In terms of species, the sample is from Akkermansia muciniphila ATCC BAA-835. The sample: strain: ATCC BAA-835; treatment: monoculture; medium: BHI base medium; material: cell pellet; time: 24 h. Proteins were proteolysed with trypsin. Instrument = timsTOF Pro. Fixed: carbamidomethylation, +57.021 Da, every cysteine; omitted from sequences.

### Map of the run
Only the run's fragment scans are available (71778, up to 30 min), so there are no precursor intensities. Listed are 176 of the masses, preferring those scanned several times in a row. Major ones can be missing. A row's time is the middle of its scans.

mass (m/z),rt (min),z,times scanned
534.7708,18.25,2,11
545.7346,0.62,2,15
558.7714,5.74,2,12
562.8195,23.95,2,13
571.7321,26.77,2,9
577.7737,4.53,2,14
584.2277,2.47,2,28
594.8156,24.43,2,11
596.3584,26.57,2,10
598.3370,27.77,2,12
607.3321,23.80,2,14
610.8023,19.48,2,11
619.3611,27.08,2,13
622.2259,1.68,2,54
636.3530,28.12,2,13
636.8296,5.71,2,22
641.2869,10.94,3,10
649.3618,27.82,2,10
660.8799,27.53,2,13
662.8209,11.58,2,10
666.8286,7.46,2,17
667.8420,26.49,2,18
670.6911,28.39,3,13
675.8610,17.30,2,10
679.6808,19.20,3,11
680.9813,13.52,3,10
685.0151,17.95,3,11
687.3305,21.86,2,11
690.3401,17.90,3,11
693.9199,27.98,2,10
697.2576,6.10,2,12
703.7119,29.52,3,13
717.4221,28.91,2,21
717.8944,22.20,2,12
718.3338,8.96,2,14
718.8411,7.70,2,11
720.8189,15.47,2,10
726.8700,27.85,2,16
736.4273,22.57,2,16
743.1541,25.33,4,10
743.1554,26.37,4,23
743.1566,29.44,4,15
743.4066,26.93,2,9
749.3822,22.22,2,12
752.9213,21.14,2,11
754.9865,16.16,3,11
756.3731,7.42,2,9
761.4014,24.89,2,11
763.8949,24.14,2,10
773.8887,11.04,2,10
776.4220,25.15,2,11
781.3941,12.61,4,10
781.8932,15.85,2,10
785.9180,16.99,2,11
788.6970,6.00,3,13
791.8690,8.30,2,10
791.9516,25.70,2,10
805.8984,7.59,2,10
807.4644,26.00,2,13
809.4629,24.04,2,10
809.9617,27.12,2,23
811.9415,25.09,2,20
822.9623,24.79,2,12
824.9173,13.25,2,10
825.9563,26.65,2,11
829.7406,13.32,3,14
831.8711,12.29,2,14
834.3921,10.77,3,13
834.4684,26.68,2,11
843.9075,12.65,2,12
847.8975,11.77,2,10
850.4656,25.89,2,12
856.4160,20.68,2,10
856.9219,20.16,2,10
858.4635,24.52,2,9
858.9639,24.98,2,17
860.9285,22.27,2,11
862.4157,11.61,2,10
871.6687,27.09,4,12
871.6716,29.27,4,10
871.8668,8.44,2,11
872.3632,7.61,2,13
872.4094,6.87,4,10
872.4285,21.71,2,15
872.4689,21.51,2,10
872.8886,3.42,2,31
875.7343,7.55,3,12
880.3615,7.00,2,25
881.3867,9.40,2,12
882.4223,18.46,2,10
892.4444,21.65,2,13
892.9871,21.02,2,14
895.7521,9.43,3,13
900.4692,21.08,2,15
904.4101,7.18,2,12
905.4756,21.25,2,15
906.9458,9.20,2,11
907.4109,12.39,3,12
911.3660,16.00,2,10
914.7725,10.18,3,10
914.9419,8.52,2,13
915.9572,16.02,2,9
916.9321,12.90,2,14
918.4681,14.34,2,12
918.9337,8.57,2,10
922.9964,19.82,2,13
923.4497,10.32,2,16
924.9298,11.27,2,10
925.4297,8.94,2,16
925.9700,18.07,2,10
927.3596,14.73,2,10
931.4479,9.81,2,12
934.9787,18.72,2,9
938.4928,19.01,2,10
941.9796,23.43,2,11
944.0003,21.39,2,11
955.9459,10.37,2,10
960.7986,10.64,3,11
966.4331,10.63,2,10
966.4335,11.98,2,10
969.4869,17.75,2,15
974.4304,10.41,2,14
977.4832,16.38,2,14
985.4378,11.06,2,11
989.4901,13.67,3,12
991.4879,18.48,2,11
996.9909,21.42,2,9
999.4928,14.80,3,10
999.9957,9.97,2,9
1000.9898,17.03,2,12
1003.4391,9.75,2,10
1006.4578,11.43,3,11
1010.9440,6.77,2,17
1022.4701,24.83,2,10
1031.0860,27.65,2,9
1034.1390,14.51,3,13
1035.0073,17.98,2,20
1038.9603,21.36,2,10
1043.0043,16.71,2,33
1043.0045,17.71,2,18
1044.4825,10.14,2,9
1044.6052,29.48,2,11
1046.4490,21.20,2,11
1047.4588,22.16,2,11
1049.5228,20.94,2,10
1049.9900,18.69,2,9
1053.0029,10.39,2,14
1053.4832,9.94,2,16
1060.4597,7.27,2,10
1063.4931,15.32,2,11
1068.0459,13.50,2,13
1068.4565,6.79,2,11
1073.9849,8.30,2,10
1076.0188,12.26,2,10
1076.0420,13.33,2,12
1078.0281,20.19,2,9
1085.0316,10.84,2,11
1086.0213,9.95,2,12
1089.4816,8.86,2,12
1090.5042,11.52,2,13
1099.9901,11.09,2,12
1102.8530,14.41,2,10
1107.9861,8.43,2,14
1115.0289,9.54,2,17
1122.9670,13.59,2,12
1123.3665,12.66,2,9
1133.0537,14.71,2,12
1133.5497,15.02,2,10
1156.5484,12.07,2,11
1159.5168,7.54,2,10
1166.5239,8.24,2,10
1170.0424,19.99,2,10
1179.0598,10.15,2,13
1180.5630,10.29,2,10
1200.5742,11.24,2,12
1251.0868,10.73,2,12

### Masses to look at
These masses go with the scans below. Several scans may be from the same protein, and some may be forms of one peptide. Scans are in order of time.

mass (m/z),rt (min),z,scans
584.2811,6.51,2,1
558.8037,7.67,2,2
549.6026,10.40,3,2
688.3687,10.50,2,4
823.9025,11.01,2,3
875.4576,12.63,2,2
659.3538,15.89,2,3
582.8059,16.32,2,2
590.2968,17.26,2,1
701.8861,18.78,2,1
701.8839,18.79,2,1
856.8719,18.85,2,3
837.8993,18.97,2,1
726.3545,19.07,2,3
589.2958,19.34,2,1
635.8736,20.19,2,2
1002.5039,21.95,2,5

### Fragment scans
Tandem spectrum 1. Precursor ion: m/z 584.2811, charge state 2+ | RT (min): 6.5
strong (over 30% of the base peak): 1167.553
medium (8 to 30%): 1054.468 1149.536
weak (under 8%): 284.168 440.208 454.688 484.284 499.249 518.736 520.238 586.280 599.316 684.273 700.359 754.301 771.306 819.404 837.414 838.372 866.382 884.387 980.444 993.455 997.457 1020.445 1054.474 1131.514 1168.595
Peak labels:
| m/z | ion |
|---|---|
| 284.168 | y2 |
| 484.284 | y4 |
| 518.736 | y9-H2O 2+ |
| 599.316 | y5 |
| 684.273 | b6 |
| 700.359 | y6 |
| 771.306 | b7 |
| 819.404 | y7-H2O |
| 837.414 | y7 |
| 866.382 | b8-H2O |
| 884.387 | b8 |
| 997.457 | y8 |
| 1054.474 | y9 |
| 1167.553 | parent |
Interpretation: IGCHTDSLHK (near certain)

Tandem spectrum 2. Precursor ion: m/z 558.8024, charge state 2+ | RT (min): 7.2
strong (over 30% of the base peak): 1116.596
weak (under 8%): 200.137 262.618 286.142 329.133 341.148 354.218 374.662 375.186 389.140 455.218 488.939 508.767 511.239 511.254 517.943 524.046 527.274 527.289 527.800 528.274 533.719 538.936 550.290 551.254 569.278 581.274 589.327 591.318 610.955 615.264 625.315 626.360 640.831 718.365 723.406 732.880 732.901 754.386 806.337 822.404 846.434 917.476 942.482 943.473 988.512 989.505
Peak labels:
| m/z | ion |
|---|---|
| 200.137 | b2 |
| 511.254 | b5-NH3 |
| 528.274 | b5 |
| 550.290 | parent-NH3 2+ |
| 589.327 | y5 |
| 718.365 | y6 |
| 846.434 | y7 |
| 917.476 | y8 |
| 942.482 | b9 |
| 988.512 | y9 |
| 1116.596 | parent |
Interpretation: KAAQELTAER (near certain)

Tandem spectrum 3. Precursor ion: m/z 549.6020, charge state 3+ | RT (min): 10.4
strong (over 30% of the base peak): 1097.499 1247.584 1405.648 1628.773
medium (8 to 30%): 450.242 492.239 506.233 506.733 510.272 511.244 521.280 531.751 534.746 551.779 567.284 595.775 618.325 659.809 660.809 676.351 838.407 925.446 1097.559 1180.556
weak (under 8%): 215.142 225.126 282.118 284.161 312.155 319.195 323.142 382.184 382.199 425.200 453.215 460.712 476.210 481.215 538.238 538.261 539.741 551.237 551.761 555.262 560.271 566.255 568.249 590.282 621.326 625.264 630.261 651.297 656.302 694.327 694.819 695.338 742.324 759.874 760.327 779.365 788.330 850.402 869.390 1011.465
Peak labels:
| m/z | ion |
|---|---|
| 225.126 | b2-NH3 |
| 282.118 | internal-GHS |
| 312.155 | b3-NH3 |
| 319.195 | y3 |
| 382.199 | y7-H2O 2+ |
| 425.200 | b10-NH3 2+ |
| 450.242 | y4 |
| 506.233 | b11-H2O 2+ |
| 506.733 | b11-NH3 2+ |
| 510.272 | b6-H2O |
| 511.244 | b6-NH3 |
| 521.280 | y5 |
| 531.751 | y10 2+ |
| 551.761 | y11-NH3 2+ |
| 555.262 | b12-NH3 2+ |
| 560.271 | y11 2+ |
| 567.284 | b7-H2O |
| 590.282 | b13-H2O 2+ |
| 595.775 | y12 2+ |
| 618.325 | y6 |
| 651.297 | y14-NH3 2+ |
| 656.302 | b14-NH3 2+ |
| 659.809 | y14 2+ |
| 694.327 | y15-H2O 2+ |
| 694.819 | y15-NH3 2+ |
| 742.324 | b16-NH3 2+ |
| 759.874 | y16 2+ |
| 838.407 | y8 |
| 925.446 | y9 |
| 1011.465 | b11-H2O |
| 1180.556 | b13-NH3 |
| 1247.584 | y13 |
| 1405.648 | y15 |
Interpretation: QISAGAGHSGYPAMATK (near certain)

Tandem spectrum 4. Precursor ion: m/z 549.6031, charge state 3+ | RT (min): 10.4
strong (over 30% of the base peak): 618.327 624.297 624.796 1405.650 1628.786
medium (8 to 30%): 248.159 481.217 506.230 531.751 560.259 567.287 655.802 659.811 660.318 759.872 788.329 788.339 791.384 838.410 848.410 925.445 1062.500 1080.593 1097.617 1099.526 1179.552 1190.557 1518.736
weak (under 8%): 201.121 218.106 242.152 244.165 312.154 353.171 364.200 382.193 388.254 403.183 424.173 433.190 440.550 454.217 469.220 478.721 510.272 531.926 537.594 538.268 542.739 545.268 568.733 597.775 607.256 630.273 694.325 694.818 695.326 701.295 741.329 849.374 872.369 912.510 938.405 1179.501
Same precursor as scan 3 and at about the same time. Recurring here: scan 3's y6, y8, y9, y10 2+, y11 2+, y14 2+, y15 and y16 2+.
Peak labels:
| m/z | ion |
|---|---|
| 201.121 | internal-IS |
| 242.152 | b2 |
| 248.159 | y2 |
| 312.154 | b3-NH3 |
| 353.171 | b8-NH3 2+ |
| 382.193 | y7-H2O 2+ |
| 454.217 | y9-H2O 2+ |
| 469.220 | y15 3+ |
| 506.230 | b11-H2O 2+ |
| 510.272 | b6-H2O |
| 531.751 | y10 2+ |
| 560.259 | y11 2+ |
| 567.287 | b7-H2O |
| 618.327 | y6 |
| 624.297 | y13 2+ |
| 624.796 | y13 2+ 13C |
| 655.802 | b14-H2O 2+ |
| 659.811 | y14 2+ |
| 660.318 | y14 2+ 13C |
| 694.325 | y15-H2O 2+ |
| 694.818 | y15-NH3 2+ |
| 759.872 | y16 2+ |
| 791.384 | b9-H2O |
| 838.410 | y8 |
| 848.410 | b10-H2O |
| 849.374 | b10-NH3 |
| 925.445 | y9 |
| 1062.500 | y10 |
| 1179.552 | b13-H2O |
| 1190.557 | y12 |
| 1405.650 | y15 |
| 1518.736 | y16 |
Interpretation: QISAGAGHSGYPAMATK (near certain)

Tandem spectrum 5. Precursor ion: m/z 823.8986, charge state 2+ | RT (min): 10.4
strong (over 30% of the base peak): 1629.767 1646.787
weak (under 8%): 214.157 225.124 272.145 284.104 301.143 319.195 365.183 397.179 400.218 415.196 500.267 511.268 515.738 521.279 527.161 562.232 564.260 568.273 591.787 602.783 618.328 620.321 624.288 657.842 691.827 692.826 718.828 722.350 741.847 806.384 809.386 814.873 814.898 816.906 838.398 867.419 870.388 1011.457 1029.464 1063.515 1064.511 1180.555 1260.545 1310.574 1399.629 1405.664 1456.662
Same neutral mass as scan 3, in a different charge state and at about the same time. Shared peaks include scan 3's y3, y5, y6, y8 and y15.
Peak labels:
| m/z | ion |
|---|---|
| 214.157 | a2 |
| 225.124 | b2-NH3 |
| 319.195 | y3 |
| 400.218 | b4 |
| 521.279 | y5 |
| 568.273 | b7-NH3 |
| 618.328 | y6 |
| 624.288 | y13 2+ |
| 722.350 | b8 |
| 741.847 | b16-H2O 2+ |
| 809.386 | b9 |
| 814.898 | parent-H2O 2+ |
| 838.398 | y8 |
| 1011.457 | b11-H2O |
| 1029.464 | b11 |
| 1180.555 | b13-NH3 |
| 1310.574 | b14-H2O |
| 1399.629 | b15 |
| 1405.664 | y15 |
| 1646.787 | parent |
Interpretation: QISAGAGHSGYPAMATK (near certain)

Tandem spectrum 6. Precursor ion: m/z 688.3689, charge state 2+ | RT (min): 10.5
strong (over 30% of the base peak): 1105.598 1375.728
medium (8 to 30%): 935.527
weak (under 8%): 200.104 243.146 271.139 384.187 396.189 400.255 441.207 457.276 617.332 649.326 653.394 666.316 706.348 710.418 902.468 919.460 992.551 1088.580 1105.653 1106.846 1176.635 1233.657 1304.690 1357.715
Peak labels:
| m/z | ion |
|---|---|
| 200.104 | internal-AQ |
| 243.146 | a3 |
| 271.139 | b3 |
| 617.332 | y10 2+ |
| 1088.580 | y9-NH3 |
| 1105.598 | y9 |
| 1233.657 | y10 |
| 1304.690 | y11 |
| 1375.728 | parent |
Interpretation: AAQELTAERKMK (likely)

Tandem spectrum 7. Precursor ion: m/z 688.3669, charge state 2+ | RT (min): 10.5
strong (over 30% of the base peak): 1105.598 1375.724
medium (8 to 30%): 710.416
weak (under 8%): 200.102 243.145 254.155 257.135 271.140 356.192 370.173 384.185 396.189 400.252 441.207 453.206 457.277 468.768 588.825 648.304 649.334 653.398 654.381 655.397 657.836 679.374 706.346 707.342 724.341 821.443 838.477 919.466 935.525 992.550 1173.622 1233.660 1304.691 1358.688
Peak labels: nothing assigned
Interpretation: unidentified

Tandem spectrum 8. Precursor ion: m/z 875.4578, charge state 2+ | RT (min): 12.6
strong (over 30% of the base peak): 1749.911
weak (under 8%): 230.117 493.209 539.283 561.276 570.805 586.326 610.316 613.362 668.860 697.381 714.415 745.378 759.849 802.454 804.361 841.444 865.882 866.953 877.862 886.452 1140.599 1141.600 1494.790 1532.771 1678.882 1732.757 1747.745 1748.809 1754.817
Peak labels:
| m/z | ion |
|---|---|
| 570.805 | y11 2+ |
| 610.316 | b7 |
| 613.362 | y6 |
| 668.860 | y13 2+ |
| 697.381 | y14 2+ |
| 714.415 | y7 |
| 866.953 | parent-NH3 2+ |
| 1140.599 | y11 |
| 1141.600 | y11 13C |
| 1494.790 | y15 |
| 1532.771 | b16 |
| 1678.882 | y17 |
| 1749.911 | parent |
Interpretation: APSTGPVPNQSTPLNAAK (very likely)

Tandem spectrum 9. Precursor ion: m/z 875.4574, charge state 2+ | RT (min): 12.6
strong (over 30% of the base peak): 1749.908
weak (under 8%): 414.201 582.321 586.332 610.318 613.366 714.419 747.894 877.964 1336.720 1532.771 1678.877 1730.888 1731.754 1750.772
The same precursor as scan 8 and at about the same time. Shared peaks include scan 8's b7, b16, y6, y7 and y17.
Peak labels:
| m/z | ion |
|---|---|
| 414.201 | b5 |
| 582.321 | a7 |
| 610.318 | b7 |
| 613.366 | y6 |
| 714.419 | y7 |
| 747.894 | y15 2+ |
| 1336.720 | y13 |
| 1532.771 | b16 |
| 1678.877 | y17 |
| 1749.908 | parent |
Interpretation: APSTGPVPNQSTPLNAAK (very likely)

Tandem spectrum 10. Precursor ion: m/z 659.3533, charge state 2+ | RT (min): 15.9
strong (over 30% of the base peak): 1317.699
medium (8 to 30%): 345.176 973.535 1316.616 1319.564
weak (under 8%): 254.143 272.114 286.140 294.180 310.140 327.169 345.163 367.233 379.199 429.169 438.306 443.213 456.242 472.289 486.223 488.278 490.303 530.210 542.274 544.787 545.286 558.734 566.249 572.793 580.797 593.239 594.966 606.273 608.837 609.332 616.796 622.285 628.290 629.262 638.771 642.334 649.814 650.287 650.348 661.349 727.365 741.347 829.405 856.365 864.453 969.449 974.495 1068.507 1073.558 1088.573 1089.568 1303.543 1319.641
Peak labels:
| m/z | ion |
|---|---|
| 294.180 | y2 |
| 327.169 | b3-H2O |
| 345.176 | b3 |
| 472.289 | y4-H2O |
| 490.303 | y4 |
| 544.787 | y10 2+ |
| 545.286 | y10 2+ 13C |
| 608.837 | y11 2+ |
| 650.348 | parent-H2O 2+ |
| 973.535 | y9 |
| 1088.573 | y10 |
| 1089.568 | y10 13C |
| 1317.699 | parent |
Interpretation: TKDPTDGLPVFK (very likely)

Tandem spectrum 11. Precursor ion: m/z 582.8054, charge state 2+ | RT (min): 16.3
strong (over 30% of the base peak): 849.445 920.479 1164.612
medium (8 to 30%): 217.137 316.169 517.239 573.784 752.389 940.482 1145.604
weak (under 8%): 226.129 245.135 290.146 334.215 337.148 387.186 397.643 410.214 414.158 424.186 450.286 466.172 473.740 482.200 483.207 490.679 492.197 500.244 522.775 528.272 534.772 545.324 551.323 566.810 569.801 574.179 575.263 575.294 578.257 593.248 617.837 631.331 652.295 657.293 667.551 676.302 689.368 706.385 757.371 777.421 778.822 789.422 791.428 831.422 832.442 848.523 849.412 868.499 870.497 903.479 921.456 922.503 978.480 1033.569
Peak labels:
| m/z | ion |
|---|---|
| 217.137 | a2 |
| 245.135 | b2 |
| 316.169 | b3 |
| 517.239 | internal-PSNFA |
| 551.323 | y5 |
| 752.389 | y7 |
| 831.422 | y8-H2O |
| 849.445 | y8 |
| 920.479 | y9 |
| 1033.569 | y10 |
| 1164.612 | parent |
Interpretation: MLAPSNFASVK (near certain)

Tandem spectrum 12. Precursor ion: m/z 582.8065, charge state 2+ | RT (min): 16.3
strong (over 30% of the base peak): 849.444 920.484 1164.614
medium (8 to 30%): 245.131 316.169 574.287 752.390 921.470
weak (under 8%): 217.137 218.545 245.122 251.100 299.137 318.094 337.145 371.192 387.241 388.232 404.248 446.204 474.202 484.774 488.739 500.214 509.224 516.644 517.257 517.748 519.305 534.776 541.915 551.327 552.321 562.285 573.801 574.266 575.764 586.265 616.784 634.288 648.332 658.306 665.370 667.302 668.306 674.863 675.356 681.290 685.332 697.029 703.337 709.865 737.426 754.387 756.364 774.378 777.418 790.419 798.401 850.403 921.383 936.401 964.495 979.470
Same precursor as scan 11 and at about the same time. Recurring here: scan 11's b2, b3, y5, y7, y8 and y9.
Peak labels:
| m/z | ion |
|---|---|
| 217.137 | a2 |
| 245.131 | b2 |
| 299.137 | internal-PSN |
| 316.169 | b3 |
| 404.248 | y4 |
| 446.204 | internal-PSNF |
| 551.327 | y5 |
| 573.801 | parent-H2O 2+ |
| 574.287 | parent-NH3 2+ |
| 648.332 | y6-NH3 |
| 665.370 | y6 |
| 752.390 | y7 |
| 849.444 | y8 |
| 920.484 | y9 |
| 1164.614 | parent |
Interpretation: MLAPSNFASVK (near certain)

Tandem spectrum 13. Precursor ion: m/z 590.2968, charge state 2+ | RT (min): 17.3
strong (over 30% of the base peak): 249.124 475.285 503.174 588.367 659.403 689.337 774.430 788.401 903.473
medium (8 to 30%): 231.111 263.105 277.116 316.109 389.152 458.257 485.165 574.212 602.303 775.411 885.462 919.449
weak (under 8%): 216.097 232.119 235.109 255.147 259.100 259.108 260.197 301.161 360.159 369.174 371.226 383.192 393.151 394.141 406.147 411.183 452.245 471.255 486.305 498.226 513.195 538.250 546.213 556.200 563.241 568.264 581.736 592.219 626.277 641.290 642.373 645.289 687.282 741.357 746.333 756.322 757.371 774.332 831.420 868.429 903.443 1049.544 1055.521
Peak labels:
| m/z | ion |
|---|---|
| 216.097 | internal-SQ |
| 249.124 | a2 |
| 259.108 | b2-H2O |
| 260.197 | y2 |
| 277.116 | b2 |
| 371.226 | y3-NH3 |
| 452.245 | y8 2+ |
| 458.257 | y4-NH3 |
| 475.285 | y4 |
| 503.174 | b4-H2O |
| 574.212 | b5-H2O |
| 588.367 | y5 |
| 592.219 | b5 |
| 642.373 | y6-NH3 |
| 659.403 | y6 |
| 774.332 | b7-H2O |
| 774.430 | y7 |
| 885.462 | y8-H2O |
| 903.473 | y8 |
Interpretation: EFEDALSQLK (near certain)
Probable co-eluting peptide: DFMVSMQAPR (2+), giving b3 394.141, y5 602.303, y6 689.337, y7 788.401, y8 919.449

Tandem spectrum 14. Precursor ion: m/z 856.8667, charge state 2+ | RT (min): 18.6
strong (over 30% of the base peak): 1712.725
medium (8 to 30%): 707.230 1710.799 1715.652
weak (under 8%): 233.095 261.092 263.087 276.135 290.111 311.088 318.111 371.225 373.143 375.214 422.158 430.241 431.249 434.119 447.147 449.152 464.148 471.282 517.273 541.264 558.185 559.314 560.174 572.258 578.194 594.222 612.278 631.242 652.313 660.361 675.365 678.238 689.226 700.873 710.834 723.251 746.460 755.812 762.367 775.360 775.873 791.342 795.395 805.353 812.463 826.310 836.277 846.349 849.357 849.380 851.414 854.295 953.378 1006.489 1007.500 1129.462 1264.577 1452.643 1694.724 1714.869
Peak labels:
| m/z | ion |
|---|---|
| 233.095 | a2 |
| 261.092 | b2 |
| 290.111 | a3 |
| 318.111 | b3 |
| 430.241 | y3 |
| 449.152 | b4 |
| 517.273 | y4 |
| 560.174 | b5-H2O |
| 578.194 | b5 |
| 689.226 | b6-H2O |
| 707.230 | b6 |
| 762.367 | y7 |
| 791.342 | y14 2+ |
| 826.310 | a7 |
| 836.277 | b7-H2O |
| 854.295 | b7 |
| 1006.489 | y9 |
| 1264.577 | y11 |
| 1452.643 | y13 |
| 1712.725 | parent |
Interpretation: MEGMEEFPTGSSPWK (near certain)

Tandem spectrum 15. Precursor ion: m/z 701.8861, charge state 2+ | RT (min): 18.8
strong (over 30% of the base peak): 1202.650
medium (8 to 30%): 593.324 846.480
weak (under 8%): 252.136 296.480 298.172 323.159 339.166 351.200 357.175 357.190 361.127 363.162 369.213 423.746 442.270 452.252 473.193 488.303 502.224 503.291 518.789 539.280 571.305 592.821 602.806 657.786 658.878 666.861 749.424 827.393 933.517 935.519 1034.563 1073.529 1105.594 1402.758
Peak labels:
| m/z | ion |
|---|---|
| 298.172 | b3 |
| 351.200 | b4-H2O |
| 357.175 | internal-PATS |
| 369.213 | b4 |
| 423.746 | y7 2+ |
| 452.252 | b5-H2O |
| 503.291 | y4 |
| 539.280 | b6-H2O |
| 592.821 | y11-H2O 2+ |
| 593.324 | y11-NH3 2+ |
| 749.424 | y6 |
| 846.480 | y7 |
| 933.517 | y8 |
| 1034.563 | y9 |
| 1105.594 | y10 |
| 1202.650 | y11 |
| 1402.758 | parent |
Interpretation: SLPATSPFVSQLR (near certain)

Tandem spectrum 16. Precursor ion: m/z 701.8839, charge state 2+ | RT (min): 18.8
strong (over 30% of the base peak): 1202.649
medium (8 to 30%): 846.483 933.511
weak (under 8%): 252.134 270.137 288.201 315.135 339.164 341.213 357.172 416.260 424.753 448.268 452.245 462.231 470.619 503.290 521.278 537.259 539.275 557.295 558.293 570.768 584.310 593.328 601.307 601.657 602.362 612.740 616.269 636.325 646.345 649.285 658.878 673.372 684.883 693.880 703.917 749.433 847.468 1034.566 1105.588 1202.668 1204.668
Same precursor as scan 15 and at about the same time. Recurring here: scan 15's y4, y6, y7, y8, y9, y10 and y11.
Peak labels:
| m/z | ion |
|---|---|
| 288.201 | y2 |
| 416.260 | y3 |
| 452.245 | b5-H2O |
| 462.231 | internal-FVSQ |
| 503.290 | y4 |
| 539.275 | b6-H2O |
| 557.295 | b6 |
| 593.328 | y11-NH3 2+ |
| 602.362 | y5 |
| 636.325 | b7-H2O |
| 749.433 | y6 |
| 846.483 | y7 |
| 933.511 | y8 |
| 1034.566 | y9 |
| 1105.588 | y10 |
| 1202.649 | y11 |
Interpretation: SLPATSPFVSQLR (near certain)

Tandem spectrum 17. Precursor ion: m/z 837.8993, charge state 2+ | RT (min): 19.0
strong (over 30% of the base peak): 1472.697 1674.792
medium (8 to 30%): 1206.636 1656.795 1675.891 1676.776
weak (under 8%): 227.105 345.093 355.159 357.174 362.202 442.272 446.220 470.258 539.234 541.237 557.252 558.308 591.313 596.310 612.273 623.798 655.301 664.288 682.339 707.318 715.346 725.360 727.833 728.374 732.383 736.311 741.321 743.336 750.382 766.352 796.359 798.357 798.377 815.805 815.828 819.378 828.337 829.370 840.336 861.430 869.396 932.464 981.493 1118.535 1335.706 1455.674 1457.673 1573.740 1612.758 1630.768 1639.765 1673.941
Peak labels:
| m/z | ion |
|---|---|
| 355.159 | internal-PEQ |
| 357.174 | internal-LEN |
| 362.202 | y3 |
| 541.237 | internal-PEQW |
| 557.252 | b5 |
| 612.273 | internal-PEQWA |
| 623.798 | y10 2+ |
| 732.383 | y6 |
| 741.321 | internal-PEQWAE |
| 743.336 | b6 |
| 796.359 | b7-H2O |
| 861.430 | y7 |
| 932.464 | y8 |
| 1118.535 | y9 |
| 1455.674 | y12-NH3 |
| 1472.697 | y12 |
| 1573.740 | y13 |
| 1674.792 | parent |
Interpretation: TTPEQWAEQLENTK (near certain)

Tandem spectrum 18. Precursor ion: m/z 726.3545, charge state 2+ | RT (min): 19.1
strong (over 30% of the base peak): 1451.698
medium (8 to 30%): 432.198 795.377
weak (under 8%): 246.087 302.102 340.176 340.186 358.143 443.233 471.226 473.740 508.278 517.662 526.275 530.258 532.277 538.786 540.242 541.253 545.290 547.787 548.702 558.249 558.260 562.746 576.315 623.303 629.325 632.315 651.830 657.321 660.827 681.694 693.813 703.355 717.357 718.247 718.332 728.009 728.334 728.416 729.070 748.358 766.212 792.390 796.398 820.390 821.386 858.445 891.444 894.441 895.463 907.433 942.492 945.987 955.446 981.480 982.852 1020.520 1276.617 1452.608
Peak labels:
| m/z | ion |
|---|---|
| 340.186 | internal-PEL |
| 358.143 | b3 |
| 432.198 | y3 |
| 443.233 | a4 |
| 471.226 | b4 |
| 538.786 | y9-H2O 2+ |
| 540.242 | b5-H2O |
| 545.290 | y4 |
| 547.787 | y9 2+ |
| 558.260 | b5 |
| 632.315 | y5 |
| 651.830 | y11-H2O 2+ |
| 657.321 | b6 |
| 660.827 | y11 2+ |
| 717.357 | parent-H2O 2+ |
| 792.390 | a7 |
| 795.377 | y6 |
| 820.390 | b7 |
| 894.441 | y7 |
| 907.433 | b8 |
| 981.480 | y8 |
| 1020.520 | b9 |
| 1451.698 | parent |
Interpretation: MPELSVYSIPCR (near certain)

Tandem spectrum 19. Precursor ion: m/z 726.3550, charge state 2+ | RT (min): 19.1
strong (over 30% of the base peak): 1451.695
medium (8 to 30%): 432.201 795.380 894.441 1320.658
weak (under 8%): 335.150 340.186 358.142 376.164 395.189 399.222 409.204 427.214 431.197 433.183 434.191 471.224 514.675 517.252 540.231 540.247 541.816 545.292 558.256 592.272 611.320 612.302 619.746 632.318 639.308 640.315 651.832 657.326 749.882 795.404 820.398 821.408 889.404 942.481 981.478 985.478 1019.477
Same precursor as scan 18 and at about the same time. The peaks in common include scan 18's b6, b7, y3, y4, y5, y6, y7 and y8.
Peak labels:
| m/z | ion |
|---|---|
| 335.150 | y2 |
| 340.186 | internal-PEL |
| 358.142 | b3 |
| 432.201 | y3 |
| 471.224 | b4 |
| 540.247 | b5-H2O |
| 545.292 | y4 |
| 558.256 | b5 |
| 612.302 | y10 2+ |
| 632.318 | y5 |
| 639.308 | b6-H2O |
| 651.832 | y11-H2O 2+ |
| 657.326 | b6 |
| 795.380 | y6 |
| 820.398 | b7 |
| 889.404 | b8-H2O |
| 894.441 | y7 |
| 981.478 | y8 |
| 1320.658 | y11 |
| 1451.695 | parent |
Interpretation: MPELSVYSIPCR (near certain)

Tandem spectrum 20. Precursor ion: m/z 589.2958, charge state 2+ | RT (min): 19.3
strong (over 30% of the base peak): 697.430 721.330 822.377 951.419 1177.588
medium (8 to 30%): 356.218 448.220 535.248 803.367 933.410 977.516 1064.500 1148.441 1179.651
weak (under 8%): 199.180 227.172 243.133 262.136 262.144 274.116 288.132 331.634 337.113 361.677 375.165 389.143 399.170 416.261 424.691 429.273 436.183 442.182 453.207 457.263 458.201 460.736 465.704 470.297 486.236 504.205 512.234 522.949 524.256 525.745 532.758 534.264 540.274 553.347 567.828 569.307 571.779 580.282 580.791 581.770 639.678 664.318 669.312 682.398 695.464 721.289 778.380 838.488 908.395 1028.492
Peak labels:
| m/z | ion |
|---|---|
| 199.180 | a2 |
| 227.172 | b2 |
| 243.133 | internal-LE |
| 262.136 | y2 |
| 274.116 | internal-WS |
| 288.132 | internal-TW |
| 356.218 | b3 |
| 375.165 | internal-TWS |
| 389.143 | internal-SWD |
| 429.273 | a4 |
| 448.220 | y3 |
| 457.263 | b4 |
| 504.205 | internal-ETWS |
| 532.758 | y8 2+ |
| 535.248 | y4 |
| 580.282 | parent-H2O 2+ |
| 580.791 | parent-NH3 2+ |
| 721.330 | y5 |
| 822.377 | y6 |
| 933.410 | y7-H2O |
| 951.419 | y7 |
| 1064.500 | y8 |
| 1177.588 | parent |
Interpretation: LLETWSWDK (near certain)

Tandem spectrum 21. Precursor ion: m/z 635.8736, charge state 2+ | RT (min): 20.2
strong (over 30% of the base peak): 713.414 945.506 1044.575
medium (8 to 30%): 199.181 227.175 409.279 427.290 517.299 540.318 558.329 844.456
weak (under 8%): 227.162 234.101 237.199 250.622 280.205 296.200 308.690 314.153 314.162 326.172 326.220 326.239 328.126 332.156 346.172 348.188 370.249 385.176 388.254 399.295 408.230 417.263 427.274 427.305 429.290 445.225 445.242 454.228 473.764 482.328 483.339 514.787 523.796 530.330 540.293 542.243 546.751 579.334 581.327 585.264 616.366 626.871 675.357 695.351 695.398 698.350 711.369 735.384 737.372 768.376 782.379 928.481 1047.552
Peak labels:
| m/z | ion |
|---|---|
| 199.181 | a2 |
| 227.175 | b2 |
| 308.690 | y5 2+ |
| 326.172 | internal-PVE |
| 326.239 | b3 |
| 388.254 | y3 |
| 399.295 | a4 |
| 409.279 | b4-H2O |
| 427.290 | b4 |
| 454.228 | internal-PVEQ |
| 517.299 | y4 |
| 540.318 | b5-H2O |
| 558.329 | b5 |
| 579.334 | y10 2+ |
| 616.366 | y5 |
| 626.871 | parent-H2O 2+ |
| 695.398 | y6-H2O |
| 713.414 | y6 |
| 844.456 | y7 |
| 928.481 | y8-NH3 |
| 945.506 | y8 |
| 1044.575 | y9 |
Interpretation: LIVTMPVEQLK (near certain)

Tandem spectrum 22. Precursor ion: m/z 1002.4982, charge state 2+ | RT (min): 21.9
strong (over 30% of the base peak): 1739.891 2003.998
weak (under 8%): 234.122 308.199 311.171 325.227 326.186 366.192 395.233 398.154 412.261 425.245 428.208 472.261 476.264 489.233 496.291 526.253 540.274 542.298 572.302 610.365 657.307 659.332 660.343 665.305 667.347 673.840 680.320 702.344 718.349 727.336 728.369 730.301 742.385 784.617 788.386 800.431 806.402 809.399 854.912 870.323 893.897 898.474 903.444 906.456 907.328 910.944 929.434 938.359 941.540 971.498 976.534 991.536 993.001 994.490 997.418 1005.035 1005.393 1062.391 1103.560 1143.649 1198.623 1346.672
Peak labels:
| m/z | ion |
|---|---|
| 572.302 | b5 |
| 659.332 | b6 |
| 788.386 | b7-H2O |
| 806.402 | b7 |
| 903.444 | b8 |
| 1198.623 | y12 |
| 1739.891 | y17 |
| 2003.998 | parent |
Interpretation: TYPPLSFPTPEEAVTAAGR (very likely)

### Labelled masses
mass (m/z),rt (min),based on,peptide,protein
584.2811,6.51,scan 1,IGCHTDSLHK,Peptidase M60 domain-containing protein (B2ULE8)
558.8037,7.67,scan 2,KAAQELTAER,Peptidase M60 domain-containing protein (B2ULE8)
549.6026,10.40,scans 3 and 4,QISAGAGHSGYPAMATK,Peptidase M60 domain-containing protein (B2ULE8)
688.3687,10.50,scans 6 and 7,AAQELTAERKMK (uncertain),"a variant or close relative of Peptidase M60 domain-containing protein (B2ULE8), if the peptide is right"
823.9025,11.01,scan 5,QISAGAGHSGYPAMATK,Peptidase M60 domain-containing protein (B2ULE8)
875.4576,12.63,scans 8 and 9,APSTGPVPNQSTPLNAAK,Uncharacterized protein (B2UMJ3)
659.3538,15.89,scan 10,TKDPTDGLPVFK,Uncharacterized protein (B2UMJ3)
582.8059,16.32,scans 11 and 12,MLAPSNFASVK,Uncharacterized protein (B2UMJ3)
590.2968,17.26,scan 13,EFEDALSQLK,Uncharacterized protein (B2UMJ3)
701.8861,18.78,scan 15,SLPATSPFVSQLR,Uncharacterized protein (B2UMJ3)
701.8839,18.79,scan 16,SLPATSPFVSQLR,Uncharacterized protein (B2UMJ3)
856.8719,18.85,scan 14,MEGMEEFPTGSSPWK,Peptidase M60 domain-containing protein (B2ULE8)
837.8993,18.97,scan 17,TTPEQWAEQLENTK,Peptidase M60 domain-containing protein (B2ULE8)
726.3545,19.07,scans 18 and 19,MPELSVYSIPCR,Peptidase M60 domain-containing protein (B2ULE8)
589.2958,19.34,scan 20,LLETWSWDK,Peptidase M60 domain-containing protein (B2ULE8)
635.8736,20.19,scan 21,LIVTMPVEQLK,Peptidase M60 domain-containing protein (B2ULE8)
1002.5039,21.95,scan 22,TYPPLSFPTPEEAVTAAGR,Uncharacterized protein (B2UMJ3)

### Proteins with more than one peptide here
- Scans 1, 2, 3, 4, 5, 14, 17, 18, 19, 20 and 21: 8 peptides of Peptidase M60 domain-containing protein (Amuc_1514, B2ULE8). These scans cover residues 56-65, 173-184, 194-202, 206-220, 309-318, 381-394, 405-415 and 458-474 of its 660 residues. Scan 6 may belong here too.
- Scans 8, 9, 10, 11, 12, 13, 15, 16 and 22: 6 peptides of Uncharacterized protein (Amuc_1731, B2UMJ3). These scans cover residues 43-60, 79-91, 366-377, 406-424 and 437-457 of its 540 residues.